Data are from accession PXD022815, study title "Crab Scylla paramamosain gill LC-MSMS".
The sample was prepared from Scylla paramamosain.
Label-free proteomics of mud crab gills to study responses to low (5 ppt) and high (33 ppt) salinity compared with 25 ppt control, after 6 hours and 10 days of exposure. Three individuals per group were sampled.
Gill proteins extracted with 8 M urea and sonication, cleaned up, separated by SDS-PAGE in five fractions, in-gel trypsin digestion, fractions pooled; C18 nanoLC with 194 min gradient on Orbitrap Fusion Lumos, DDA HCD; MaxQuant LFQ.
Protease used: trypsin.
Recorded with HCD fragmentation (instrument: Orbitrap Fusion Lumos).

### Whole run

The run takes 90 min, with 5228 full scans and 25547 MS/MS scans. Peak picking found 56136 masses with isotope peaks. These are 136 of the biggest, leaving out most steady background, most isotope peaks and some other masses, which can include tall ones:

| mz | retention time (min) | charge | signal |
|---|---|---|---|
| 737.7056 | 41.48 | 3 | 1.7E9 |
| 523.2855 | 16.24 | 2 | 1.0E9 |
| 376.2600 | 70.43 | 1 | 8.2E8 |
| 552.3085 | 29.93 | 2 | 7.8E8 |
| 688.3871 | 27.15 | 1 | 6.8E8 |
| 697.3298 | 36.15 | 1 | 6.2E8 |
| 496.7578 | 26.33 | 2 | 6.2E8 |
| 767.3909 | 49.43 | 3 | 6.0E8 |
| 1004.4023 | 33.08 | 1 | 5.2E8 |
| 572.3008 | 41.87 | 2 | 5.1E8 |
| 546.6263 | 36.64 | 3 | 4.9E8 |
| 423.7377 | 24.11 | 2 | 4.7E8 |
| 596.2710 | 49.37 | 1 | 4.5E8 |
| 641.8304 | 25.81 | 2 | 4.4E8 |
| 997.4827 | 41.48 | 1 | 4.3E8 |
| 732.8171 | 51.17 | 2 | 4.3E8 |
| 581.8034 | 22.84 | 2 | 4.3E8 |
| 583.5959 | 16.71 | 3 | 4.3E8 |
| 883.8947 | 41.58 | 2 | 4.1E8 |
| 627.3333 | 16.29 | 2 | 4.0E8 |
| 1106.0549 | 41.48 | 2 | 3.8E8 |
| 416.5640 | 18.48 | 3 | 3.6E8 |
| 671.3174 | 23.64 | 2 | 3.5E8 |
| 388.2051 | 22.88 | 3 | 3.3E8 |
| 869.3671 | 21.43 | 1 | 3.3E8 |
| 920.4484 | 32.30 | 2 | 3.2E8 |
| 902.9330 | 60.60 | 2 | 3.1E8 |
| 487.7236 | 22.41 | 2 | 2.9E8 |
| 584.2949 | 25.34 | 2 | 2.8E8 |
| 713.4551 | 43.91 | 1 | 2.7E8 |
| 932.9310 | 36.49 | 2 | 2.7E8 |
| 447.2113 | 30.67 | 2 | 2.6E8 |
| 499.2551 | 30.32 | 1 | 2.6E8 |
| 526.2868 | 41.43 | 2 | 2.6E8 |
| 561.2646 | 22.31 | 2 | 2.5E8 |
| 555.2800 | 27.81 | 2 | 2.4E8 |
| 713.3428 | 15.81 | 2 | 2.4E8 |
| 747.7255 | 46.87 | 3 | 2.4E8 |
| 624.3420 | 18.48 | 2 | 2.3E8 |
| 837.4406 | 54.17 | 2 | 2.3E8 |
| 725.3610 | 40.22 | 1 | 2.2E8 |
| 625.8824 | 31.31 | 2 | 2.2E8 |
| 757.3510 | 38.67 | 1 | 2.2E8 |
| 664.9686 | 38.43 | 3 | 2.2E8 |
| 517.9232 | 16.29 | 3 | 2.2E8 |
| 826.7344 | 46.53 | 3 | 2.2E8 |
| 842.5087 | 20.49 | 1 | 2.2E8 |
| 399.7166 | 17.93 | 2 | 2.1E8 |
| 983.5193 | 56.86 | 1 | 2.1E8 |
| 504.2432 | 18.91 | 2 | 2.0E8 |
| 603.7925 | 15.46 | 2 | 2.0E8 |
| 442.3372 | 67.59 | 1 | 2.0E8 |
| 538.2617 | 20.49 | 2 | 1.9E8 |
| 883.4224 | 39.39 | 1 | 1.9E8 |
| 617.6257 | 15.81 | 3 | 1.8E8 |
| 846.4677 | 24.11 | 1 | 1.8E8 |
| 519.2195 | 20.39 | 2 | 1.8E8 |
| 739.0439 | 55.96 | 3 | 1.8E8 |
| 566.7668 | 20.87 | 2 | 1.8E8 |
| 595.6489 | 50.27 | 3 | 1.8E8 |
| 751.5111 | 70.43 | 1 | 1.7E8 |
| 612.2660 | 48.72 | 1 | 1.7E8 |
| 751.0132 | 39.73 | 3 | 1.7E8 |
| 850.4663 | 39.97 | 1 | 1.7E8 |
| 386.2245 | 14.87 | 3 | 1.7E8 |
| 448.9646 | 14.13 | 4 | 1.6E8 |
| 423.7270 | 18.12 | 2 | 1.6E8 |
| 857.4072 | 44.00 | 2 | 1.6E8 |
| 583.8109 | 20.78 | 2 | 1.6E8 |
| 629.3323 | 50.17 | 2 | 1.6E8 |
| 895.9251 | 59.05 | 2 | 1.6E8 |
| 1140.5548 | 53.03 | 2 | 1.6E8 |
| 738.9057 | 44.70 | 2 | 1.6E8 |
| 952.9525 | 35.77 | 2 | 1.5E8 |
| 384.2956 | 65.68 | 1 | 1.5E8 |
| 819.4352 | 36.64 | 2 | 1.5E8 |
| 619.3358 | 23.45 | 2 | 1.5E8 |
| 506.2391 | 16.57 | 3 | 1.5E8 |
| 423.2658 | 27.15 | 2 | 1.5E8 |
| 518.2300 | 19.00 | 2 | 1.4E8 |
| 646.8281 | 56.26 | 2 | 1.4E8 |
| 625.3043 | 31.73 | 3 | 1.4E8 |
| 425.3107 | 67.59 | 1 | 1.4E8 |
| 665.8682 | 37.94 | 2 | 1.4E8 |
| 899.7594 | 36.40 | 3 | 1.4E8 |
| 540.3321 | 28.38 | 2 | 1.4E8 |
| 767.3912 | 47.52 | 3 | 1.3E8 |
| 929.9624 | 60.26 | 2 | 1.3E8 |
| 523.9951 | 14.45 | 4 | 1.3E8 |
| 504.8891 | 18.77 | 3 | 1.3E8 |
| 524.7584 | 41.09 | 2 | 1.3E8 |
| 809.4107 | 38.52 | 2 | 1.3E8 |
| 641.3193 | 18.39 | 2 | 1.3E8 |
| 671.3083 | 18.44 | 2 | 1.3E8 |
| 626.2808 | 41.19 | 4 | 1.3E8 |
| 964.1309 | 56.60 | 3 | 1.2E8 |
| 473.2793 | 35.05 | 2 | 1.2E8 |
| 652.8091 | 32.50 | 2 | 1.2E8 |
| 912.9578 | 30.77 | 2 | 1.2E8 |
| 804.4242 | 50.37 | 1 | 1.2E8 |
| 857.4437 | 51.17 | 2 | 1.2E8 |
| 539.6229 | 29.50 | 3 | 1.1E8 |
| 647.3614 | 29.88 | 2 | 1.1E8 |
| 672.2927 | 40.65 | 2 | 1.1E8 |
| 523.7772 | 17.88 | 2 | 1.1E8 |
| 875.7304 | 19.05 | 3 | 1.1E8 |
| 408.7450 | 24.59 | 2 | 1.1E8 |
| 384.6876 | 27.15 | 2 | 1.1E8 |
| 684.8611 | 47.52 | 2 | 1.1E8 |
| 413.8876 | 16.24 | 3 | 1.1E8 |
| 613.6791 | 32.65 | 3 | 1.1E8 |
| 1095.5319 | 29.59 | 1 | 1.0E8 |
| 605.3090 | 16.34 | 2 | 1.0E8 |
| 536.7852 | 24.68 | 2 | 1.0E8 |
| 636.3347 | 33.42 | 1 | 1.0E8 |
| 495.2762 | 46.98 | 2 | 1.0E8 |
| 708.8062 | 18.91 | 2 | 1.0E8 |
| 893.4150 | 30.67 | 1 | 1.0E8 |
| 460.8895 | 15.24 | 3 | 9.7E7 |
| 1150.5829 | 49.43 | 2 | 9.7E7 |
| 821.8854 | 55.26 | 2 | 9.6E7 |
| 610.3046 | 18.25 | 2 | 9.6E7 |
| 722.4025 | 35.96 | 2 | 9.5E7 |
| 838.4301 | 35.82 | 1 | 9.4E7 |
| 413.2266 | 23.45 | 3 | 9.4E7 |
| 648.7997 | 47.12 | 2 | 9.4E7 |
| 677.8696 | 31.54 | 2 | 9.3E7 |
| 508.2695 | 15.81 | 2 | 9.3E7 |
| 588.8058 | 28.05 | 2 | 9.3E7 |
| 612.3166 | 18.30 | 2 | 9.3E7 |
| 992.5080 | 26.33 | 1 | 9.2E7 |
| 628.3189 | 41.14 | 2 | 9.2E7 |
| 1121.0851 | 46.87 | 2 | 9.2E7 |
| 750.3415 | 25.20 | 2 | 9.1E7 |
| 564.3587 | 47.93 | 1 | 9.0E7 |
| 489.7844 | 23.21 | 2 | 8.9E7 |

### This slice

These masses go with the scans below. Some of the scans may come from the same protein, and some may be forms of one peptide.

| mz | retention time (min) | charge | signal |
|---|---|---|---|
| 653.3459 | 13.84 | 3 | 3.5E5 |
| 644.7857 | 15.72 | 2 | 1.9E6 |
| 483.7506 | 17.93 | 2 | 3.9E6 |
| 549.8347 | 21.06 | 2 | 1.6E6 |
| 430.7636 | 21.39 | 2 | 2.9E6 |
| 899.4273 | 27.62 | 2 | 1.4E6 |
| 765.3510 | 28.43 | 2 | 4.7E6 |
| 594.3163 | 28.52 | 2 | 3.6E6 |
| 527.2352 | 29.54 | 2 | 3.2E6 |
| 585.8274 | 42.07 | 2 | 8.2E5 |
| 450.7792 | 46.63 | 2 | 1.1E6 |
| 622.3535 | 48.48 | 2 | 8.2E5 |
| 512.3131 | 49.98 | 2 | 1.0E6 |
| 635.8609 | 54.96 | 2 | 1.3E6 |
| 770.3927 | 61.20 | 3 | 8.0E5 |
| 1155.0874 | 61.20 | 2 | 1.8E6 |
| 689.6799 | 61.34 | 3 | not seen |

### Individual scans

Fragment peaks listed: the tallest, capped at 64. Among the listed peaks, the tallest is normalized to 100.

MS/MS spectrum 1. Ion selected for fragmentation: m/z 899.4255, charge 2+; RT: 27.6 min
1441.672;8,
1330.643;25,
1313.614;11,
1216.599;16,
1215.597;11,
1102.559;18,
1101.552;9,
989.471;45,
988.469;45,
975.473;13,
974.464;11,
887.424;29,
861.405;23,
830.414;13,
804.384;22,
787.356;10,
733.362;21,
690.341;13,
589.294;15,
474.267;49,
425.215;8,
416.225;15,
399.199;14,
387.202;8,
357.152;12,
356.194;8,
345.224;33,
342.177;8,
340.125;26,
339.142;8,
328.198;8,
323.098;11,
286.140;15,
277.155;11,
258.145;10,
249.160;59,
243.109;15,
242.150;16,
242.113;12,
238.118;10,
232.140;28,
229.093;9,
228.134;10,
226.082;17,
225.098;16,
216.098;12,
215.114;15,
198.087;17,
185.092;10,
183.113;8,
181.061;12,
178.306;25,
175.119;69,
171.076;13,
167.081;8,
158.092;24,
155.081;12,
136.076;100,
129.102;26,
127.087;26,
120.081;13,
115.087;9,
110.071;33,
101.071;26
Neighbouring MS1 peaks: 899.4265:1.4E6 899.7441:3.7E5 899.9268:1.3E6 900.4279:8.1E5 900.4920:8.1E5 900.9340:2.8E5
Ranked matches:
#1 YIQNNLTM[Oxidation]NTDELGR 0.99
Assignments:
1441.672;8 [?],
1330.643;25 [?],
1313.614;11 [?],
1216.599;16 [?],
1215.597;11 [y11-CH4SO],
1102.559;18 [?],
1101.552;9 [y10-CH4SO],
989.471;45 [y9-CH4SO isotope],
988.469;45 [y9-CH4SO],
975.473;13 [?],
974.464;11 [?],
887.424;29 [y8-CH4SO],
861.405;23 [?],
830.414;13 [?],
804.384;22 [y7],
787.356;10 [y7-NH3],
733.362;21 [?],
690.341;13 [y6],
589.294;15 [y5],
474.267;49 [y4],
425.215;8 [?],
416.225;15 [?],
399.199;14 [?],
387.202;8 [b3-H2O],
357.152;12 [internal-QNN],
356.194;8 [internal-IQN],
345.224;33 [y3],
342.177;8 [internal-NNL],
340.125;26 [?],
339.142;8 [?],
328.198;8 [y3-NH3],
323.098;11 [?],
286.140;15 [?],
277.155;11 [b2],
258.145;10 [?],
249.160;59 [a2],
243.109;15 [?],
242.150;16 [?],
242.113;12 [?],
238.118;10 [?],
232.140;28 [y2],
229.093;9 [?],
228.134;10 [?],
226.082;17 [?],
225.098;16 [?],
216.098;12 [?],
215.114;15 [y2-NH3],
198.087;17 [?],
185.092;10 [?],
183.113;8 [?],
181.061;12 [?],
178.306;25 [?],
175.119;69 [y1],
171.076;13 [?],
167.081;8 [?],
158.092;24 [y1-NH3],
155.081;12 [?],
136.076;100 [Y immonium],
129.102;26 [?],
127.087;26 [?],
120.081;13 [?],
115.087;9 [?],
110.071;33 [?],
101.071;26 [Q immonium]

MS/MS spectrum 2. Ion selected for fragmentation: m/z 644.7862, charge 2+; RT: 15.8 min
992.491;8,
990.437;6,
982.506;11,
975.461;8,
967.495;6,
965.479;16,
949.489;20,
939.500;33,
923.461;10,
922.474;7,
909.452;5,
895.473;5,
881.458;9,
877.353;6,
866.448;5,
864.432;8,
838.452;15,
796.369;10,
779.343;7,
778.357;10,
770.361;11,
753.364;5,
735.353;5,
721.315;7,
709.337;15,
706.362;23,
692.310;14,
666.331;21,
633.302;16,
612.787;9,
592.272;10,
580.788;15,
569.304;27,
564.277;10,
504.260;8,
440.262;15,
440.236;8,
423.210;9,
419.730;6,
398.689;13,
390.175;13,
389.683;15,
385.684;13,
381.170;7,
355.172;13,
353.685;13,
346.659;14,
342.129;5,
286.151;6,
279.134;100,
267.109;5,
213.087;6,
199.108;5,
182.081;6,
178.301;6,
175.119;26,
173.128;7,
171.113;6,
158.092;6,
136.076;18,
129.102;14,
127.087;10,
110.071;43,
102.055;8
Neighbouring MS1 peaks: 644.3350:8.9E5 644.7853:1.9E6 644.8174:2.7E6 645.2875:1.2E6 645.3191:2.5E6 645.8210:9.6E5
Ranked matches:
#1 [Gln->pyro-Glu]-QTELHEM[Oxidation]M[Oxidation]VR 0.90
Assignments:
992.491;8 [?],
990.437;6 [?],
982.506;11 [?],
975.461;8 [?],
967.495;6 [?],
965.479;16 [?],
949.489;20 [?],
939.500;33 [?],
923.461;10 [?],
922.474;7 [?],
909.452;5 [?],
895.473;5 [?],
881.458;9 [?],
877.353;6 [?],
866.448;5 [?],
864.432;8 [?],
838.452;15 [?],
796.369;10 [?],
779.343;7 [?],
778.357;10 [?],
770.361;11 [y6-CH4SO],
753.364;5 [?],
735.353;5 [?],
721.315;7 [b6],
709.337;15 [?],
706.362;23 [?],
692.310;14 [?],
666.331;21 [?],
633.302;16 [y5-CH4SO],
612.787;9 [precursor-CH4SO++],
592.272;10 [b5],
580.788;15 [?],
569.304;27 [?],
564.277;10 [a5],
504.260;8 [y4-CH4SO],
440.262;15 [?],
440.236;8 [?],
423.210;9 [?],
419.730;6 [?],
398.689;13 [?],
390.175;13 [?],
389.683;15 [?],
385.684;13 [?],
381.170;7 [?],
355.172;13 [?],
353.685;13 [?],
346.659;14 [?],
342.129;5 [b3],
286.151;6 [?],
279.134;100 [?],
267.109;5 [?],
213.087;6 [b2],
199.108;5 [?],
182.081;6 [?],
178.301;6 [?],
175.119;26 [y1],
173.128;7 [?],
171.113;6 [?],
158.092;6 [y1-NH3],
136.076;18 [?],
129.102;14 [?],
127.087;10 [?],
110.071;43 [H immonium],
102.055;8 [E immonium]

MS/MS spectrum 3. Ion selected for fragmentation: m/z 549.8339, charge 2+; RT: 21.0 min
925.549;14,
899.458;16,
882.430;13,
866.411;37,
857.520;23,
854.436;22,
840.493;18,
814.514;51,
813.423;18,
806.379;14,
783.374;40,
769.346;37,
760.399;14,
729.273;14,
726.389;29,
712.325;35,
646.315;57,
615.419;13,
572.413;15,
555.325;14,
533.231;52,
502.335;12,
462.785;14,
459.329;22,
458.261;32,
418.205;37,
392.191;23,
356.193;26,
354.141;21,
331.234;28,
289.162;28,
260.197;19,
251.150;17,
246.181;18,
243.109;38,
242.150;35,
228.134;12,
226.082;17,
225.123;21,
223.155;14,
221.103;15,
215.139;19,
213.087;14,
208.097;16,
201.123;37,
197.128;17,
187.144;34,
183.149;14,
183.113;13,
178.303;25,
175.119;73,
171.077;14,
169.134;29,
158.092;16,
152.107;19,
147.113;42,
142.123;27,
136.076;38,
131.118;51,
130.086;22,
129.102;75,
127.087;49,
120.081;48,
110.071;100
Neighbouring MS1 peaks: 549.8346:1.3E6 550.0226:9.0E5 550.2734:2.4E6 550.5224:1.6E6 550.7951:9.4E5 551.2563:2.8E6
Ranked matches:
#1 LQNQLK[Carbamyl]ALK 0.40
Assignments:
925.549;14 [?],
899.458;16 [?],
882.430;13 [?],
866.411;37 [?],
857.520;23 [y7],
854.436;22 [?],
840.493;18 [y7-NH3],
814.514;51 [?],
813.423;18 [?],
806.379;14 [?],
783.374;40 [?],
769.346;37 [?],
760.399;14 [?],
729.273;14 [?],
726.389;29 [?],
712.325;35 [?],
646.315;57 [?],
615.419;13 [y5],
572.413;15 [?],
555.325;14 [?],
533.231;52 [?],
502.335;12 [y4],
462.785;14 [?],
459.329;22 [?],
458.261;32 [?],
418.205;37 [?],
392.191;23 [?],
356.193;26 [b3],
354.141;21 [?],
331.234;28 [y3],
289.162;28 [?],
260.197;19 [y2],
251.150;17 [?],
246.181;18 [?],
243.109;38 [?],
242.150;35 [b2],
228.134;12 [?],
226.082;17 [?],
225.123;21 [b2-NH3],
223.155;14 [?],
221.103;15 [?],
215.139;19 [?],
213.087;14 [?],
208.097;16 [?],
201.123;37 [?],
197.128;17 [?],
187.144;34 [?],
183.149;14 [?],
183.113;13 [?],
178.303;25 [?],
175.119;73 [?],
171.077;14 [?],
169.134;29 [?],
158.092;16 [?],
152.107;19 [?],
147.113;42 [y1],
142.123;27 [?],
136.076;38 [?],
131.118;51 [?],
130.086;22 [y1-NH3],
129.102;75 [y1-H2O],
127.087;49 [?],
120.081;48 [?],
110.071;100 [?]

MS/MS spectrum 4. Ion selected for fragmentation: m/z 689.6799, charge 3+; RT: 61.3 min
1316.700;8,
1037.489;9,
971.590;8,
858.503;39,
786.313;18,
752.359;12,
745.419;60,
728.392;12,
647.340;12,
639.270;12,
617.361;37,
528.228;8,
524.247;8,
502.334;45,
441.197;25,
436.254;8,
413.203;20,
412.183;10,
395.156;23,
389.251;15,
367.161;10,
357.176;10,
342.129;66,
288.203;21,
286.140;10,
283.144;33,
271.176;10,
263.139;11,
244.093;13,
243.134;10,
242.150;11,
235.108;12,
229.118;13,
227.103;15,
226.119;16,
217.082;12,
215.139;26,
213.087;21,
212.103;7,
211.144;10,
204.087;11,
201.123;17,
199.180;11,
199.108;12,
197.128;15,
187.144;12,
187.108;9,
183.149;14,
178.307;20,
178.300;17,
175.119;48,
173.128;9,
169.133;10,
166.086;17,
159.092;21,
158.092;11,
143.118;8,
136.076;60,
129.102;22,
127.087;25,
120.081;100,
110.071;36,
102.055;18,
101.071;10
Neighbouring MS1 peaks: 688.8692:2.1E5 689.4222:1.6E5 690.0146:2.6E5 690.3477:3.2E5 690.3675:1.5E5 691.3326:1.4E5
Ranked matches:
#1 FYPEDVSEEIIQDITLR 0.99
Assignments:
1316.700;8 [y11],
1037.489;9 [?],
971.590;8 [y8],
858.503;39 [y7],
786.313;18 [?],
752.359;12 [?],
745.419;60 [y6],
728.392;12 [y6-NH3],
647.340;12 [?],
639.270;12 [?],
617.361;37 [y5],
528.228;8 [internal-PEDVS],
524.247;8 [?],
502.334;45 [y4],
441.197;25 [internal-PEDV],
436.254;8 [?],
413.203;20 [?],
412.183;10 [?],
395.156;23 [?],
389.251;15 [y3],
367.161;10 [?],
357.176;10 [internal-IQD],
342.129;66 [internal-PED],
288.203;21 [y2],
286.140;10 [?],
283.144;33 [a2],
271.176;10 [y2-NH3],
263.139;11 [?],
244.093;13 [internal-QD],
243.134;10 [internal-EI],
242.150;11 [internal-IQ],
235.108;12 [?],
229.118;13 [internal-DI],
227.103;15 [internal-PE],
226.119;16 [?],
217.082;12 [internal-SE],
215.139;26 [internal-IT],
213.087;21 [?],
212.103;7 [?],
211.144;10 [?],
204.087;11 [?],
201.123;17 [internal-DI-CO],
199.180;11 [?],
199.108;12 [internal-PE-CO],
197.128;15 [internal-IT-H2O],
187.144;12 [internal-IT-CO],
187.108;9 [internal-VS],
183.149;14 [?],
178.307;20 [?],
178.300;17 [?],
175.119;48 [y1],
173.128;9 [?],
169.133;10 [?],
166.086;17 [?],
159.092;21 [?],
158.092;11 [y1-NH3],
143.118;8 [?],
136.076;60 [Y immonium],
129.102;22 [?],
127.087;25 [?],
120.081;100 [F immonium],
110.071;36 [?],
102.055;18 [E immonium],
101.071;10 [Q immonium]

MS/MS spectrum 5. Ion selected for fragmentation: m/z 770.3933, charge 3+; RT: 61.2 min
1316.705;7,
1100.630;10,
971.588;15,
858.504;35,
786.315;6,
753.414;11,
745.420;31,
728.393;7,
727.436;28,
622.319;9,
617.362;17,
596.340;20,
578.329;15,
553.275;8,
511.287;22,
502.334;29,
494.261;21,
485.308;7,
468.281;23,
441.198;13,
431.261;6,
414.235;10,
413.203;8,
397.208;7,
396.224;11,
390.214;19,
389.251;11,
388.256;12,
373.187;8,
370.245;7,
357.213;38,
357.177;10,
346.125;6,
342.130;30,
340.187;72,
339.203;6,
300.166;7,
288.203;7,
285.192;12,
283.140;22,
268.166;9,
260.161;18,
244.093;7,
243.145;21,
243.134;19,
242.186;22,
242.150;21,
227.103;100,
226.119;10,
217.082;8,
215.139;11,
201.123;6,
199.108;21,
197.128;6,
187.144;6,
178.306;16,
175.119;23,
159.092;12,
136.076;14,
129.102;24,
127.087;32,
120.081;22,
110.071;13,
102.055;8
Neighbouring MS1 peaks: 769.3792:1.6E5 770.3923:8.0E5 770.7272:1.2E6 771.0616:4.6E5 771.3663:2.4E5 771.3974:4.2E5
Relative to scan 4, this peptide measures about 242.14 Da heavier. Recurring here: scan 4's y2, y3, y4, y5, y6, y7, y8 and y11.
Ranked matches:
#1 AK[Carbamyl]FYPEDVSEEIIQDITLR 0.75
#2 [Carbamyl]-AKFYPEDVSEEIIQDITLR 0.15
The doubt is over which residue is modified.
Assignments under the best match:
1316.705;7 [y11],
1100.630;10 [y9],
971.588;15 [y8],
858.504;35 [y7],
786.315;6 [?],
753.414;11 [?],
745.420;31 [y6],
728.393;7 [y6-NH3],
727.436;28 [?],
622.319;9 [?],
617.362;17 [y5],
596.340;20 [?],
578.329;15 [?],
553.275;8 [b4],
511.287;22 [?],
502.334;29 [y4],
494.261;21 [?],
485.308;7 [y4-NH3],
468.281;23 [?],
441.198;13 [internal-PEDV],
431.261;6 [?],
414.235;10 [?],
413.203;8 [?],
397.208;7 [?],
396.224;11 [?],
390.214;19 [b3],
389.251;11 [y3],
388.256;12 [?],
373.187;8 [b3-NH3],
370.245;7 [?],
357.213;38 [?],
357.177;10 [internal-IQD],
346.125;6 [internal-SEE],
342.130;30 [internal-PED],
340.187;72 [?],
339.203;6 [?],
300.166;7 [?],
288.203;7 [y2],
285.192;12 [?],
283.140;22 [?],
268.166;9 [?],
260.161;18 [?],
244.093;7 [?],
243.145;21 [b2],
243.134;19 [?],
242.186;22 [?],
242.150;21 [?],
227.103;100 [?],
226.119;10 [b2-NH3],
217.082;8 [?],
215.139;11 [?],
201.123;6 [?],
199.108;21 [?],
197.128;6 [?],
187.144;6 [?],
178.306;16 [?],
175.119;23 [y1],
159.092;12 [?],
136.076;14 [Y immonium],
129.102;24 [?],
127.087;32 [?],
120.081;22 [F immonium],
110.071;13 [?],
102.055;8 [E immonium]

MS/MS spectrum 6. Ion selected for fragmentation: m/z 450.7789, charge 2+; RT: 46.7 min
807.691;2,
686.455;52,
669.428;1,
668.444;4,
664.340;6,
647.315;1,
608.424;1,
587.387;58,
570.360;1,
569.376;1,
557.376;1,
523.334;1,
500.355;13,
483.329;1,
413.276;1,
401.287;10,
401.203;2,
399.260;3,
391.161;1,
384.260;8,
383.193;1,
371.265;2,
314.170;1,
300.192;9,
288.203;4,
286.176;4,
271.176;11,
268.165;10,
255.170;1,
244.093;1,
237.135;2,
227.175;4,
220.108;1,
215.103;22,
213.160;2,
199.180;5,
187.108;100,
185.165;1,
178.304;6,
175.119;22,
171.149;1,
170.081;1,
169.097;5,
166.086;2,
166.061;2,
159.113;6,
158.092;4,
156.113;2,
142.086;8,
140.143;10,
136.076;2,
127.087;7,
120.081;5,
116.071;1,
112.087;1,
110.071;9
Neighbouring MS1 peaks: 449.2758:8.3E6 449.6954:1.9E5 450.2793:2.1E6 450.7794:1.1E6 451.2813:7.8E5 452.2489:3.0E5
Ranked matches:
#1 DVVSVLLR 0.99
Assignments:
807.691;2 [?],
686.455;52 [y6],
669.428;1 [y6-NH3],
668.444;4 [y6-H2O],
664.340;6 [?],
647.315;1 [?],
608.424;1 [?],
587.387;58 [y5],
570.360;1 [y5-NH3],
569.376;1 [y5-H2O],
557.376;1 [?],
523.334;1 [?],
500.355;13 [y4],
483.329;1 [y4-NH3],
413.276;1 [internal-SVLL],
401.287;10 [y3],
401.203;2 [b4],
399.260;3 [internal-VSVL],
391.161;1 [?],
384.260;8 [y3-NH3],
383.193;1 [b4-H2O],
371.265;2 [?],
314.170;1 [b3],
300.192;9 [internal-SVL],
288.203;4 [y2],
286.176;4 [a3],
271.176;11 [y2-NH3],
268.165;10 [?],
255.170;1 [?],
244.093;1 [?],
237.135;2 [?],
227.175;4 [internal-LL],
220.108;1 [?],
215.103;22 [b2],
213.160;2 [internal-VL],
199.180;5 [internal-LL-CO],
187.108;100 [a2],
185.165;1 [internal-VL-CO],
178.304;6 [?],
175.119;22 [y1],
171.149;1 [?],
170.081;1 [?],
169.097;5 [?],
166.086;2 [?],
166.061;2 [?],
159.113;6 [?],
158.092;4 [y1-NH3],
156.113;2 [?],
142.086;8 [?],
140.143;10 [?],
136.076;2 [?],
127.087;7 [?],
120.081;5 [?],
116.071;1 [?],
112.087;1 [R-NH3 immonium],
110.071;9 [?]

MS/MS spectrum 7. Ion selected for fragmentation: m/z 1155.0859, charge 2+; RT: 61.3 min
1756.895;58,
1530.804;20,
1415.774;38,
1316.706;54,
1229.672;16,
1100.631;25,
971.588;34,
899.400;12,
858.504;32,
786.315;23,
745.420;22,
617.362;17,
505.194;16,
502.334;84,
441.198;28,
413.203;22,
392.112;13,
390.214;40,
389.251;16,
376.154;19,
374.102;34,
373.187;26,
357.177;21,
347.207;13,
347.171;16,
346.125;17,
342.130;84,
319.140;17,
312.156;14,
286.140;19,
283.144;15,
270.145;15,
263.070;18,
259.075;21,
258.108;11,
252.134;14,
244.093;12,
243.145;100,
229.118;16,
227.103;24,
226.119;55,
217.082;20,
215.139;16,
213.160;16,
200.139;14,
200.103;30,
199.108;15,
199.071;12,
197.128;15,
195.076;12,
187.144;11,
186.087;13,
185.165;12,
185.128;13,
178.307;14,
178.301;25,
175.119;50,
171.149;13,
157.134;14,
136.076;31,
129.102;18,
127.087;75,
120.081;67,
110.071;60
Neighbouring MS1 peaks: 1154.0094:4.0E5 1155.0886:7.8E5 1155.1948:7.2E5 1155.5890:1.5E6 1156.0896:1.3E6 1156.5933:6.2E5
Compared with scan 4, the neutral mass is about 242.14 Da heavier. Recurring here: that scan's y1, y3, y4, y5, y6, y7, y8 and y11.
Ranked matches:
#1 AK[Carbamyl]FYPEDVSEEIIQDITLR 0.85
#2 [Carbamyl]-AKFYPEDVSEEIIQDITLR 0.05
The doubt is over which residue is modified.
Assignments under the best match:
1756.895;58 [y15],
1530.804;20 [y13],
1415.774;38 [y12],
1316.706;54 [y11],
1229.672;16 [y10],
1100.631;25 [y9],
971.588;34 [y8],
899.400;12 [?],
858.504;32 [y7],
786.315;23 [?],
745.420;22 [y6],
617.362;17 [y5],
505.194;16 [internal-YPED],
502.334;84 [y4],
441.198;28 [internal-PEDV],
413.203;22 [?],
392.112;13 [?],
390.214;40 [b3],
389.251;16 [y3],
376.154;19 [?],
374.102;34 [?],
373.187;26 [b3-NH3],
357.177;21 [internal-IQD],
347.207;13 [?],
347.171;16 [?],
346.125;17 [internal-SEE],
342.130;84 [internal-PED],
319.140;17 [?],
312.156;14 [?],
286.140;19 [?],
283.144;15 [?],
270.145;15 [?],
263.070;18 [?],
259.075;21 [?],
258.108;11 [?],
252.134;14 [?],
244.093;12 [internal-QD],
243.145;100 [b2],
229.118;16 [internal-DI],
227.103;24 [internal-PE],
226.119;55 [b2-NH3],
217.082;20 [internal-SE],
215.139;16 [internal-IT],
213.160;16 [?],
200.139;14 [?],
200.103;30 [?],
199.108;15 [internal-PE-CO],
199.071;12 [internal-SE-H2O],
197.128;15 [internal-IT-H2O],
195.076;12 [?],
187.144;11 [internal-IT-CO],
186.087;13 [?],
185.165;12 [?],
185.128;13 [?],
178.307;14 [?],
178.301;25 [?],
175.119;50 [y1],
171.149;13 [?],
157.134;14 [?],
136.076;31 [Y immonium],
129.102;18 [?],
127.087;75 [?],
120.081;67 [F immonium],
110.071;60 [?]

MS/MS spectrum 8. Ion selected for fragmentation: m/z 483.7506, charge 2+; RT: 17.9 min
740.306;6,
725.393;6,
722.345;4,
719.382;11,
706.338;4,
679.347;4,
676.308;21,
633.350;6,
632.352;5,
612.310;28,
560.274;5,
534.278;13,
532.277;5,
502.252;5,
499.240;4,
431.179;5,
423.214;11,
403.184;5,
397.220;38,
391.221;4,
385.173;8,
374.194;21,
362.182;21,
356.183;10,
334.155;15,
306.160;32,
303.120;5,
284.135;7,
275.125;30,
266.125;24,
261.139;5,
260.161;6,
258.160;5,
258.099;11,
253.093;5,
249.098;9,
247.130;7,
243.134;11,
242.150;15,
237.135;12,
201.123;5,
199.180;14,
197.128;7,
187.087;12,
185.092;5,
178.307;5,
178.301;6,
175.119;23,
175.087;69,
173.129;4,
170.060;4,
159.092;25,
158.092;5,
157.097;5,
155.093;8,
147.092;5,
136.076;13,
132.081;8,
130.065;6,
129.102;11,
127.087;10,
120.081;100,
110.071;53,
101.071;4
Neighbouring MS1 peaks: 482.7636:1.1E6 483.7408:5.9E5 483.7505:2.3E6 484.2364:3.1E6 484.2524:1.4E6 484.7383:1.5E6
Ranked matches: none found

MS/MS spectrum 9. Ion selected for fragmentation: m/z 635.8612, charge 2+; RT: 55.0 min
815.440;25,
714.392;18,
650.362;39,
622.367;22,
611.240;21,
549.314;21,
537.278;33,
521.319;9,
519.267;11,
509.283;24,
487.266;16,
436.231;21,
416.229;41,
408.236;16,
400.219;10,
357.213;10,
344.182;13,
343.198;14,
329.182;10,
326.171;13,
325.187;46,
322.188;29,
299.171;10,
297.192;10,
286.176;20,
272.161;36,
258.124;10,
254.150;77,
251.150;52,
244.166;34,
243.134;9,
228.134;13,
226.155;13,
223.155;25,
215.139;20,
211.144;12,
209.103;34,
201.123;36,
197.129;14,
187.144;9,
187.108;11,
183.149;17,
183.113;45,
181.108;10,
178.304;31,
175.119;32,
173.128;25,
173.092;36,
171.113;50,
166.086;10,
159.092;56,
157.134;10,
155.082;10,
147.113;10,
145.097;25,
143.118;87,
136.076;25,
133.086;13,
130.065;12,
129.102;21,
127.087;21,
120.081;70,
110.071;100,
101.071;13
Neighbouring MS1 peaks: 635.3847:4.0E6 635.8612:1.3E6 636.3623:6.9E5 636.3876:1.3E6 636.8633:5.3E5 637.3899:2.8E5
Ranked matches:
#1 AVTALTGGIAHLF 0.99
Assignments:
815.440;25 [y8],
714.392;18 [y7],
650.362;39 [?],
622.367;22 [?],
611.240;21 [?],
549.314;21 [?],
537.278;33 [?],
521.319;9 [?],
519.267;11 [?],
509.283;24 [?],
487.266;16 [y4],
436.231;21 [?],
416.229;41 [y3],
408.236;16 [?],
400.219;10 [?],
357.213;10 [?],
344.182;13 [?],
343.198;14 [b4],
329.182;10 [internal-LTGG],
326.171;13 [?],
325.187;46 [b4-H2O],
322.188;29 [internal-IAH],
299.171;10 [internal-GGIA],
297.192;10 [?],
286.176;20 [internal-TAL],
272.161;36 [b3],
258.124;10 [?],
254.150;77 [b3-H2O],
251.150;52 [?],
244.166;34 [a3],
243.134;9 [?],
228.134;13 [internal-GGI],
226.155;13 [?],
223.155;25 [?],
215.139;20 [?],
211.144;12 [?],
209.103;34 [?],
201.123;36 [?],
197.129;14 [?],
187.144;9 [?],
187.108;11 [?],
183.149;17 [?],
183.113;45 [?],
181.108;10 [?],
178.304;31 [?],
175.119;32 [?],
173.128;25 [?],
173.092;36 [?],
171.113;50 [b2],
166.086;10 [y1],
159.092;56 [?],
157.134;10 [?],
155.082;10 [?],
147.113;10 [?],
145.097;25 [?],
143.118;87 [a2],
136.076;25 [?],
133.086;13 [?],
130.065;12 [?],
129.102;21 [?],
127.087;21 [?],
120.081;70 [F immonium],
110.071;100 [H immonium],
101.071;13 [?]

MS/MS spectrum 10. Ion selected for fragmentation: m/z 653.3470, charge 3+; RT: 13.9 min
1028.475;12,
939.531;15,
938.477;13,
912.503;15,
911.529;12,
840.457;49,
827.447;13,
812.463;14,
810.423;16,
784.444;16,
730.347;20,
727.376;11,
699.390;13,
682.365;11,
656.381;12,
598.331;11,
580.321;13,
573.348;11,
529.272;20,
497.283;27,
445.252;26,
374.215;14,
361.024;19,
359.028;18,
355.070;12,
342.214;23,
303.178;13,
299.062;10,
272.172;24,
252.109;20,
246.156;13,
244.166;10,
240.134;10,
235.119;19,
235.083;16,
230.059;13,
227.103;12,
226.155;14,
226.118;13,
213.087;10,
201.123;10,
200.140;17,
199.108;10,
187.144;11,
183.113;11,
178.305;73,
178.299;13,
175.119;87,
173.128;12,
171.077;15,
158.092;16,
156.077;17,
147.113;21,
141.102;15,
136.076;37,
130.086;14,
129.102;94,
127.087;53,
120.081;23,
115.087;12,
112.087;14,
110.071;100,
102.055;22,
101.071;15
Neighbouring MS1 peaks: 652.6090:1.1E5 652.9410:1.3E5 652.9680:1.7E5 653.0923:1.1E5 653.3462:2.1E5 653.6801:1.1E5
Ranked matches:
#1 RKPDTIEVQQM[Oxidation]K[Carbamyl]AQAR 0.80
Assignments:
1028.475;12 [?],
939.531;15 [b8],
938.477;13 [?],
912.503;15 [?],
911.529;12 [a8],
840.457;49 [b7],
827.447;13 [y7-CH4SO],
812.463;14 [a7],
810.423;16 [?],
784.444;16 [?],
730.347;20 [?],
727.376;11 [?],
699.390;13 [y6-CH4SO],
682.365;11 [?],
656.381;12 [?],
598.331;11 [b5],
580.321;13 [b5-H2O],
573.348;11 [?],
529.272;20 [?],
497.283;27 [b4],
445.252;26 [y4],
374.215;14 [y3],
361.024;19 [?],
359.028;18 [?],
355.070;12 [?],
342.214;23 [?],
303.178;13 [?],
299.062;10 [?],
272.172;24 [?],
252.109;20 [?],
246.156;13 [y2],
244.166;10 [?],
240.134;10 [?],
235.119;19 [?],
235.083;16 [?],
230.059;13 [?],
227.103;12 [?],
226.155;14 [?],
226.118;13 [?],
213.087;10 [?],
201.123;10 [?],
200.140;17 [?],
199.108;10 [?],
187.144;11 [?],
183.113;11 [?],
178.305;73 [?],
178.299;13 [?],
175.119;87 [y1],
173.128;12 [?],
171.077;15 [?],
158.092;16 [y1-NH3],
156.077;17 [?],
147.113;21 [?],
141.102;15 [?],
136.076;37 [?],
130.086;14 [?],
129.102;94 [?],
127.087;53 [?],
120.081;23 [?],
115.087;12 [?],
112.087;14 [R-NH3 immonium],
110.071;100 [?],
102.055;22 [E immonium],
101.071;15 [Q immonium]

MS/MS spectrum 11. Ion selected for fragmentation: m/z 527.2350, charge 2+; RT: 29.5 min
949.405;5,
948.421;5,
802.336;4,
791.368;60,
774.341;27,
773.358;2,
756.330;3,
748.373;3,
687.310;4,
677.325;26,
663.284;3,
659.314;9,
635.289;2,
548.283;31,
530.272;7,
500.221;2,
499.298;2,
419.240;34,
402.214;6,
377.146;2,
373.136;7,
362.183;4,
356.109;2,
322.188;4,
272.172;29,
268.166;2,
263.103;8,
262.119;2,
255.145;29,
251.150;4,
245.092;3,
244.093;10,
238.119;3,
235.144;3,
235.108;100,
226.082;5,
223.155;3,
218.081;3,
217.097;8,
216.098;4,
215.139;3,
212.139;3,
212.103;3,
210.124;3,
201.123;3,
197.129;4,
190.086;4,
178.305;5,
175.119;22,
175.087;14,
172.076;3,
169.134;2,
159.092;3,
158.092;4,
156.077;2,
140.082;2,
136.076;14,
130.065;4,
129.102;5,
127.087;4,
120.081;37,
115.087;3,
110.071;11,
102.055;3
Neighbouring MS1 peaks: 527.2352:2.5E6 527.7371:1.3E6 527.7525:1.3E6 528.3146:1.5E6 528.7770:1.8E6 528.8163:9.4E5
Ranked matches:
#1 DFNEEFPR 0.99
Assignments:
949.405;5 [?],
948.421;5 [?],
802.336;4 [?],
791.368;60 [y6],
774.341;27 [y6-NH3],
773.358;2 [y6-H2O],
756.330;3 [?],
748.373;3 [?],
687.310;4 [?],
677.325;26 [y5],
663.284;3 [?],
659.314;9 [y5-H2O],
635.289;2 [?],
548.283;31 [y4],
530.272;7 [y4-H2O],
500.221;2 [?],
499.298;2 [?],
419.240;34 [y3],
402.214;6 [y3-NH3],
377.146;2 [b3],
373.136;7 [internal-NEE],
362.183;4 [?],
356.109;2 [?],
322.188;4 [?],
272.172;29 [y2],
268.166;2 [?],
263.103;8 [b2],
262.119;2 [internal-FN],
255.145;29 [y2-NH3],
251.150;4 [?],
245.092;3 [b2-H2O],
244.093;10 [internal-NE],
238.119;3 [?],
235.144;3 [?],
235.108;100 [a2],
226.082;5 [internal-NE-H2O],
223.155;3 [?],
218.081;3 [?],
217.097;8 [?],
216.098;4 [internal-NE-CO],
215.139;3 [?],
212.139;3 [?],
212.103;3 [?],
210.124;3 [?],
201.123;3 [?],
197.129;4 [?],
190.086;4 [?],
178.305;5 [?],
175.119;22 [y1],
175.087;14 [?],
172.076;3 [?],
169.134;2 [?],
159.092;3 [?],
158.092;4 [y1-NH3],
156.077;2 [?],
140.082;2 [?],
136.076;14 [?],
130.065;4 [?],
129.102;5 [?],
127.087;4 [?],
120.081;37 [F immonium],
115.087;3 [?],
110.071;11 [?],
102.055;3 [E immonium]

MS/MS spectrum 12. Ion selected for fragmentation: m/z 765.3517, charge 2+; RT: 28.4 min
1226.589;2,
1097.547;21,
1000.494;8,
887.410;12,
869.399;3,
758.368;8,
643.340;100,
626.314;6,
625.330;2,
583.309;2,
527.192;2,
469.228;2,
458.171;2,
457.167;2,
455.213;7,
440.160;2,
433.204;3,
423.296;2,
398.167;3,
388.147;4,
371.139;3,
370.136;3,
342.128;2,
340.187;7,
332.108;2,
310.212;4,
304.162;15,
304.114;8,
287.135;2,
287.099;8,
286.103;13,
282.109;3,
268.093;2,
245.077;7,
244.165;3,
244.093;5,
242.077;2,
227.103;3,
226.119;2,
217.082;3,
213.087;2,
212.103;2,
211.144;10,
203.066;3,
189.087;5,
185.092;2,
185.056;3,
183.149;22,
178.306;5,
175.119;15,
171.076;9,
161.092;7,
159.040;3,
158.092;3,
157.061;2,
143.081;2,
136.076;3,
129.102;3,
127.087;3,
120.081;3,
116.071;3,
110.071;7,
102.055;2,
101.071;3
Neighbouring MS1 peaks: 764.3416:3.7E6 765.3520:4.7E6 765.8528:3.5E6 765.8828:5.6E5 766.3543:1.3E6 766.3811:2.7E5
Ranked matches:
#1 TSDEPIEDPIEER 0.99
Assignments:
1226.589;2 [y10],
1097.547;21 [y9],
1000.494;8 [y8],
887.410;12 [y7],
869.399;3 [y7-H2O],
758.368;8 [y6],
643.340;100 [y5],
626.314;6 [y5-NH3],
625.330;2 [y5-H2O],
583.309;2 [?],
527.192;2 [?],
469.228;2 [internal-EPIE],
458.171;2 [?],
457.167;2 [?],
455.213;7 [internal-DEPI],
440.160;2 [?],
433.204;3 [y3],
423.296;2 [?],
398.167;3 [?],
388.147;4 [?],
371.139;3 [?],
370.136;3 [?],
342.128;2 [internal-DEP],
340.187;7 [internal-EPI],
332.108;2 [internal-SDE],
310.212;4 [?],
304.162;15 [y2],
304.114;8 [b3],
287.135;2 [y2-NH3],
287.099;8 [?],
286.103;13 [b3-H2O],
282.109;3 [?],
268.093;2 [?],
245.077;7 [internal-DE],
244.165;3 [?],
244.093;5 [?],
242.077;2 [?],
227.103;3 [internal-EP],
226.119;2 [?],
217.082;3 [internal-DE-CO],
213.087;2 [internal-DP],
212.103;2 [?],
211.144;10 [internal-PI],
203.066;3 [internal-SD],
189.087;5 [b2],
185.092;2 [internal-DP-CO],
185.056;3 [internal-SD-H2O],
183.149;22 [internal-PI-CO],
178.306;5 [?],
175.119;15 [y1],
171.076;9 [b2-H2O],
161.092;7 [a2],
159.040;3 [?],
158.092;3 [y1-NH3],
157.061;2 [?],
143.081;2 [?],
136.076;3 [?],
129.102;3 [?],
127.087;3 [?],
120.081;3 [?],
116.071;3 [?],
110.071;7 [?],
102.055;2 [E immonium],
101.071;3 [?]

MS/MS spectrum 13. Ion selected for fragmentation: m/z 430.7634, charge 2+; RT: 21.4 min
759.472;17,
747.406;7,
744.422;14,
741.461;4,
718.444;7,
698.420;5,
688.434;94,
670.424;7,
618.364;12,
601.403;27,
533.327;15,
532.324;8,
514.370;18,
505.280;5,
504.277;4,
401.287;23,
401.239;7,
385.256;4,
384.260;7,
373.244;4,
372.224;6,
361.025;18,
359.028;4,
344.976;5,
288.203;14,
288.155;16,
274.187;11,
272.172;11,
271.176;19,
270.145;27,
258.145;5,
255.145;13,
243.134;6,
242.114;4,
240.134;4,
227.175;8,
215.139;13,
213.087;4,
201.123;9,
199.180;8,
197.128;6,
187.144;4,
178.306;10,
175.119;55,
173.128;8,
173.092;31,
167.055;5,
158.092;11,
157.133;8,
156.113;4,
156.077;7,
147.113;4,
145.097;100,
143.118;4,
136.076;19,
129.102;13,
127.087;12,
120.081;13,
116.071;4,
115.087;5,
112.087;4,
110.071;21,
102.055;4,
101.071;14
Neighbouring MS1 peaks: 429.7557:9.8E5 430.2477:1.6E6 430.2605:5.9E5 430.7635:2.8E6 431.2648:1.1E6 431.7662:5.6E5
Ranked matches:
#1 TASSLILR 0.99
Assignments:
759.472;17 [y7],
747.406;7 [?],
744.422;14 [?],
741.461;4 [y7-H2O],
718.444;7 [?],
698.420;5 [?],
688.434;94 [y6],
670.424;7 [y6-H2O],
618.364;12 [?],
601.403;27 [y5],
533.327;15 [?],
532.324;8 [?],
514.370;18 [y4],
505.280;5 [?],
504.277;4 [?],
401.287;23 [y3],
401.239;7 [internal-SSLI],
385.256;4 [?],
384.260;7 [y3-NH3],
373.244;4 [?],
372.224;6 [?],
361.025;18 [?],
359.028;4 [?],
344.976;5 [?],
288.203;14 [y2],
288.155;16 [internal-SSL],
274.187;11 [?],
272.172;11 [?],
271.176;19 [y2-NH3],
270.145;27 [internal-SSL-H2O],
258.145;5 [?],
255.145;13 [?],
243.134;6 [?],
242.114;4 [b3-H2O],
240.134;4 [?],
227.175;8 [internal-LI],
215.139;13 [?],
213.087;4 [?],
201.123;9 [internal-SL],
199.180;8 [internal-LI-CO],
197.128;6 [?],
187.144;4 [?],
178.306;10 [?],
175.119;55 [y1],
173.128;8 [internal-SL-CO],
173.092;31 [b2],
167.055;5 [?],
158.092;11 [y1-NH3],
157.133;8 [?],
156.113;4 [?],
156.077;7 [?],
147.113;4 [?],
145.097;100 [a2],
143.118;4 [?],
136.076;19 [?],
129.102;13 [?],
127.087;12 [?],
120.081;13 [?],
116.071;4 [?],
115.087;5 [?],
112.087;4 [R-NH3 immonium],
110.071;21 [?],
102.055;4 [?],
101.071;14 [?]

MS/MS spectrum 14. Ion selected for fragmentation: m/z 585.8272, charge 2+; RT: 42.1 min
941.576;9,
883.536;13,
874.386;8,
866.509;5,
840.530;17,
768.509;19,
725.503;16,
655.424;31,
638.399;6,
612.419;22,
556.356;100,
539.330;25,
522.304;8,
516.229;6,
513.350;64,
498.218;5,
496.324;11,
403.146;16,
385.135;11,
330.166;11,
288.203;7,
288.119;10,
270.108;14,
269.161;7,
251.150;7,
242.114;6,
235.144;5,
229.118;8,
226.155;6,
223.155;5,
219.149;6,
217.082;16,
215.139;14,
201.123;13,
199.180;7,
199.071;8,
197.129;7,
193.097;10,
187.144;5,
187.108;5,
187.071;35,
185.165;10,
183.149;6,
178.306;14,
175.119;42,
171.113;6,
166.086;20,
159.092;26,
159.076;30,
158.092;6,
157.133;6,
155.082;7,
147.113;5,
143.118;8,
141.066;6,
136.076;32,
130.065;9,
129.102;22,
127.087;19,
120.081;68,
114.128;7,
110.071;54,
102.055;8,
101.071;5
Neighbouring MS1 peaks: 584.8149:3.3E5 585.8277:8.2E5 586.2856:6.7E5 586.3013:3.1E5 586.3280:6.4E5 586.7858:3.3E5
Ranked matches:
#1 DATDLVPK[Carbamyl]LR 0.85
Assignments:
941.576;9 [?],
883.536;13 [y7],
874.386;8 [?],
866.509;5 [y7-NH3],
840.530;17 [?],
768.509;19 [y6],
725.503;16 [?],
655.424;31 [y5],
638.399;6 [y5-NH3],
612.419;22 [?],
556.356;100 [y4],
539.330;25 [y4-NH3],
522.304;8 [?],
516.229;6 [b5],
513.350;64 [?],
498.218;5 [b5-H2O],
496.324;11 [?],
403.146;16 [b4],
385.135;11 [b4-H2O],
330.166;11 [internal-TDL],
288.203;7 [y2],
288.119;10 [b3],
270.108;14 [b3-H2O],
269.161;7 [?],
251.150;7 [?],
242.114;6 [?],
235.144;5 [?],
229.118;8 [?],
226.155;6 [?],
223.155;5 [?],
219.149;6 [?],
217.082;16 [?],
215.139;14 [?],
201.123;13 [?],
199.180;7 [?],
199.071;8 [?],
197.129;7 [?],
193.097;10 [?],
187.144;5 [?],
187.108;5 [?],
187.071;35 [b2],
185.165;10 [?],
183.149;6 [?],
178.306;14 [?],
175.119;42 [y1],
171.113;6 [?],
166.086;20 [?],
159.092;26 [?],
159.076;30 [a2],
158.092;6 [y1-NH3],
157.133;6 [?],
155.082;7 [?],
147.113;5 [?],
143.118;8 [?],
141.066;6 [?],
136.076;32 [?],
130.065;9 [?],
129.102;22 [?],
127.087;19 [?],
120.081;68 [?],
114.128;7 [?],
110.071;54 [?],
102.055;8 [?],
101.071;5 [?]

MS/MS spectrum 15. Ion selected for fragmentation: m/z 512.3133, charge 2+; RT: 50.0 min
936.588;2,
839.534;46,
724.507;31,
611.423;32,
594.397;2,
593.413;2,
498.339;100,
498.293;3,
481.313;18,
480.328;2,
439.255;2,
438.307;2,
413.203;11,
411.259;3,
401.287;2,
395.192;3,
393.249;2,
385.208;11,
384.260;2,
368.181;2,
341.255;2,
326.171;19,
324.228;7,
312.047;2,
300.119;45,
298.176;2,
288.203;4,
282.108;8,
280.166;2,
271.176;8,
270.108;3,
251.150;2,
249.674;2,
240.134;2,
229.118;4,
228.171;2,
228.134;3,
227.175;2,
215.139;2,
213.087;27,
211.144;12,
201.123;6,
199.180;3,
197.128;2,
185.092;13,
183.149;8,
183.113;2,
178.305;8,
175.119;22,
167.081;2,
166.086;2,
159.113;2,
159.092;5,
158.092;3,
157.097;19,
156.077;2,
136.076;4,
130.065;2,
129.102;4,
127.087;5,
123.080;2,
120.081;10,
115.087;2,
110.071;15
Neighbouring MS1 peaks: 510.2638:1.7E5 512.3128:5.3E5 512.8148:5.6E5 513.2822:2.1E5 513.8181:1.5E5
Ranked matches:
#1 SPDLIPLLR 0.99
Assignments:
936.588;2 [y8],
839.534;46 [y7],
724.507;31 [y6],
611.423;32 [y5],
594.397;2 [y5-NH3],
593.413;2 [?],
498.339;100 [y4],
498.293;3 [?],
481.313;18 [y4-NH3],
480.328;2 [y4-H2O],
439.255;2 [internal-PDLI],
438.307;2 [?],
413.203;11 [b4],
411.259;3 [?],
401.287;2 [y3],
395.192;3 [b4-H2O],
393.249;2 [?],
385.208;11 [a4],
384.260;2 [y3-NH3],
368.181;2 [?],
341.255;2 [?],
326.171;19 [internal-PDL],
324.228;7 [internal-LIP],
312.047;2 [?],
300.119;45 [b3],
298.176;2 [?],
288.203;4 [y2],
282.108;8 [b3-H2O],
280.166;2 [?],
271.176;8 [y2-NH3],
270.108;3 [?],
251.150;2 [?],
249.674;2 [y4++],
240.134;2 [?],
229.118;4 [internal-DL],
228.171;2 [?],
228.134;3 [?],
227.175;2 [internal-LI],
215.139;2 [?],
213.087;27 [internal-PD],
211.144;12 [internal-IP],
201.123;6 [internal-DL-CO],
199.180;3 [internal-LI-CO],
197.128;2 [?],
185.092;13 [b2],
183.149;8 [internal-IP-CO],
183.113;2 [?],
178.305;8 [?],
175.119;22 [y1],
167.081;2 [b2-H2O],
166.086;2 [?],
159.113;2 [?],
159.092;5 [?],
158.092;3 [y1-NH3],
157.097;19 [a2],
156.077;2 [?],
136.076;4 [?],
130.065;2 [?],
129.102;4 [?],
127.087;5 [?],
123.080;2 [?],
120.081;10 [?],
115.087;2 [?],
110.071;15 [?]

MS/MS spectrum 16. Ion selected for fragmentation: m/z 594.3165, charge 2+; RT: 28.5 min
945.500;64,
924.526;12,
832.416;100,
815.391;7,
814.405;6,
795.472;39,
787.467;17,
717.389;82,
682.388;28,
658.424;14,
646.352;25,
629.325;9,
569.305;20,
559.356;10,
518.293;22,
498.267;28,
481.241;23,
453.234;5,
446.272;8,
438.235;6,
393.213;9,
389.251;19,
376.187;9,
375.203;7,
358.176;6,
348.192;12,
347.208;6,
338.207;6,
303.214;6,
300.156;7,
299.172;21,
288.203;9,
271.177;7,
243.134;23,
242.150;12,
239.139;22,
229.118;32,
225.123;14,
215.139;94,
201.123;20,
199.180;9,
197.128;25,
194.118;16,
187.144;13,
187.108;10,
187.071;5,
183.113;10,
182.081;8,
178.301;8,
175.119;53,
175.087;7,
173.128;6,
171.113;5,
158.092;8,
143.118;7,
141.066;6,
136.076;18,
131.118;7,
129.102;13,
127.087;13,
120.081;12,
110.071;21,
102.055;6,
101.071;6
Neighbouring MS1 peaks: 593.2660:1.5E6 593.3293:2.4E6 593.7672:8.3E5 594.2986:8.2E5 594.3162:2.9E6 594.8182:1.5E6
Ranked matches:
#1 ELLDAQETIR 0.99
Assignments:
945.500;64 [y8],
924.526;12 [?],
832.416;100 [y7],
815.391;7 [y7-NH3],
814.405;6 [y7-H2O],
795.472;39 [?],
787.467;17 [?],
717.389;82 [y6],
682.388;28 [?],
658.424;14 [?],
646.352;25 [y5],
629.325;9 [y5-NH3],
569.305;20 [?],
559.356;10 [?],
518.293;22 [y4],
498.267;28 [?],
481.241;23 [?],
453.234;5 [b4-H2O],
446.272;8 [?],
438.235;6 [?],
393.213;9 [?],
389.251;19 [y3],
376.187;9 [?],
375.203;7 [?],
358.176;6 [?],
348.192;12 [?],
347.208;6 [?],
338.207;6 [b3-H2O],
303.214;6 [?],
300.156;7 [internal-LDA],
299.172;21 [?],
288.203;9 [y2],
271.177;7 [y2-NH3],
243.134;23 [b2],
242.150;12 [?],
239.139;22 [?],
229.118;32 [internal-LD],
225.123;14 [b2-H2O],
215.139;94 [a2],
201.123;20 [internal-LD-CO],
199.180;9 [?],
197.128;25 [?],
194.118;16 [?],
187.144;13 [?],
187.108;10 [?],
187.071;5 [internal-DA],
183.113;10 [?],
182.081;8 [?],
178.301;8 [?],
175.119;53 [y1],
175.087;7 [?],
173.128;6 [?],
171.113;5 [?],
158.092;8 [y1-NH3],
143.118;7 [?],
141.066;6 [?],
136.076;18 [?],
131.118;7 [?],
129.102;13 [?],
127.087;13 [?],
120.081;12 [?],
110.071;21 [?],
102.055;6 [a1],
101.071;6 [Q immonium]

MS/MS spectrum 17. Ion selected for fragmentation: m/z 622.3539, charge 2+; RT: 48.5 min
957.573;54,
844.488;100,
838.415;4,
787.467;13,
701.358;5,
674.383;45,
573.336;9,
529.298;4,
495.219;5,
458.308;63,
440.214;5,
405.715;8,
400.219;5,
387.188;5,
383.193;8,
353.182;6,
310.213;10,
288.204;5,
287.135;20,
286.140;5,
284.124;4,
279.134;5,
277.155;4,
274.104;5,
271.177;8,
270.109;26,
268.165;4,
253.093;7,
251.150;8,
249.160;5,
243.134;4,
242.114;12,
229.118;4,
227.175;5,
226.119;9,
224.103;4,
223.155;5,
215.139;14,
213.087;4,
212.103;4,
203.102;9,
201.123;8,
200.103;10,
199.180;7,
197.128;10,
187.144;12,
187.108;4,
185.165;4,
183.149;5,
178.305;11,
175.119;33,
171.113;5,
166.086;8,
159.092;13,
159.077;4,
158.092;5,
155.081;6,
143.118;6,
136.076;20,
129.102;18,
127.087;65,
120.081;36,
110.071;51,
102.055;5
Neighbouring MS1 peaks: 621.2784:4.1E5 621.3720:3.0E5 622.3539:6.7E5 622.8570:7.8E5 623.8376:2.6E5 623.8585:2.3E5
Ranked matches:
#1 KGPSLSKEELR 0.35
Assignments:
957.573;54 [?],
844.488;100 [?],
838.415;4 [?],
787.467;13 [?],
701.358;5 [?],
674.383;45 [y5],
573.336;9 [?],
529.298;4 [?],
495.219;5 [?],
458.308;63 [?],
440.214;5 [?],
405.715;8 [b8-NH3++],
400.219;5 [y3-NH3],
387.188;5 [?],
383.193;8 [?],
353.182;6 [b4-NH3],
310.213;10 [?],
288.204;5 [y2],
287.135;20 [?],
286.140;5 [?],
284.124;4 [?],
279.134;5 [?],
277.155;4 [b6-NH3++],
274.104;5 [?],
271.177;8 [y2-NH3],
270.109;26 [?],
268.165;4 [?],
253.093;7 [?],
251.150;8 [?],
249.160;5 [?],
243.134;4 [?],
242.114;12 [?],
229.118;4 [?],
227.175;5 [?],
226.119;9 [?],
224.103;4 [?],
223.155;5 [?],
215.139;14 [?],
213.087;4 [?],
212.103;4 [?],
203.102;9 [?],
201.123;8 [?],
200.103;10 [?],
199.180;7 [?],
197.128;10 [?],
187.144;12 [?],
187.108;4 [?],
185.165;4 [?],
183.149;5 [?],
178.305;11 [?],
175.119;33 [y1],
171.113;5 [?],
166.086;8 [?],
159.092;13 [?],
159.077;4 [?],
158.092;5 [y1-NH3],
155.081;6 [?],
143.118;6 [?],
136.076;20 [?],
129.102;18 [?],
127.087;65 [?],
120.081;36 [?],
110.071;51 [?],
102.055;5 [E immonium]

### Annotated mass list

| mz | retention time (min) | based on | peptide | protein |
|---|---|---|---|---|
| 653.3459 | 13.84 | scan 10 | RKPDTIEVQQM[Oxidation]K[Carbamyl]AQAR (uncertain) | Moesin/ezrin/radixin homolog 1 (A0AAW0U9Q2), if the peptide is right |
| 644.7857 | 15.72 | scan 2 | [Gln->pyro-Glu]-QTELHEM[Oxidation]M[Oxidation]VR | Moesin/ezrin/radixin homolog 1 (A0AAW0U9Q2) |
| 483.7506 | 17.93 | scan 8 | not assigned | - |
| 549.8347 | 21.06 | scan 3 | LQNQLK[Carbamyl]ALK (only a guess) | Moesin/ezrin/radixin homolog 1 (A0AAW0U9Q2), if the peptide is right |
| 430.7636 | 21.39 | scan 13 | TASSLILR | T-complex protein 1 subunit alpha (A0A096ZS66) |
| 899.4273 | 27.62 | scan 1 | YIQNNLTM[Oxidation]NTDELGR | T-complex protein 1 subunit alpha (A0A096ZS66) |
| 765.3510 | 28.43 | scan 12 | TSDEPIEDPIEER | Moesin/ezrin/radixin homolog 1 (A0AAW0U9Q2) |
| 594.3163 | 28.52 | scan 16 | ELLDAQETIR | Moesin/ezrin/radixin homolog 1 (A0AAW0U9Q2) |
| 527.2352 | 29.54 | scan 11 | DFNEEFPR | Protein kinase domain-containing protein (A0AAW0SNB3) |
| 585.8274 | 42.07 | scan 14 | DATDLVPK[Carbamyl]LR | T-complex protein 1 subunit alpha (A0A096ZS66) |
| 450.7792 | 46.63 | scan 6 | DVVSVLLR | Protein kinase domain-containing protein (A0AAW0SNB3) |
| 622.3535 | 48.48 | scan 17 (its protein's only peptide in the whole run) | KGPSLSKEELR (only a guess) | Elongator complex protein 3 (A0AAW0UET5), if the peptide is right (rests on one peptide) |
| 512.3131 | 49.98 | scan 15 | SPDLIPLLR | protein O-GlcNAcase (A0AAW0TCE3) |
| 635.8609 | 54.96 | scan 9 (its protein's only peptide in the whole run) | AVTALTGGIAHLF | Dihydrolipoyl dehydrogenase (A0AAW0ULI6) (rests on one peptide) |
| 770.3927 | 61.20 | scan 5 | AK[Carbamyl]FYPEDVSEEIIQDITLR (site uncertain) | Moesin/ezrin/radixin homolog 1 (A0AAW0U9Q2) |
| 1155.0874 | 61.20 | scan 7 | AK[Carbamyl]FYPEDVSEEIIQDITLR (site uncertain) | Moesin/ezrin/radixin homolog 1 (A0AAW0U9Q2) |
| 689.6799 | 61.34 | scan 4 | FYPEDVSEEIIQDITLR | Moesin/ezrin/radixin homolog 1 (A0AAW0U9Q2) |

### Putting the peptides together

- Scans 1, 13 and 14: 3 peptides of T-complex protein 1 subunit alpha (A0A096ZS66). These scans cover residues 133-147, 373-380 and 461-470 of its 555 residues.
- Scans 2, 4, 5, 7, 12 and 16: 5 peptides of Moesin/ezrin/radixin homolog 1 (O3P69_005045, A0AAW0U9Q2). These scans cover residues 195-213, 469-478, 498-507 and 603-615 of its 684 residues. Scans 3 and 10 may belong here too.
- Scans 6 and 11: 2 peptides of Protein kinase domain-containing protein (O3P69_009929, A0AAW0SNB3). These scans cover residues 81-88 and 233-240 of its 449 residues.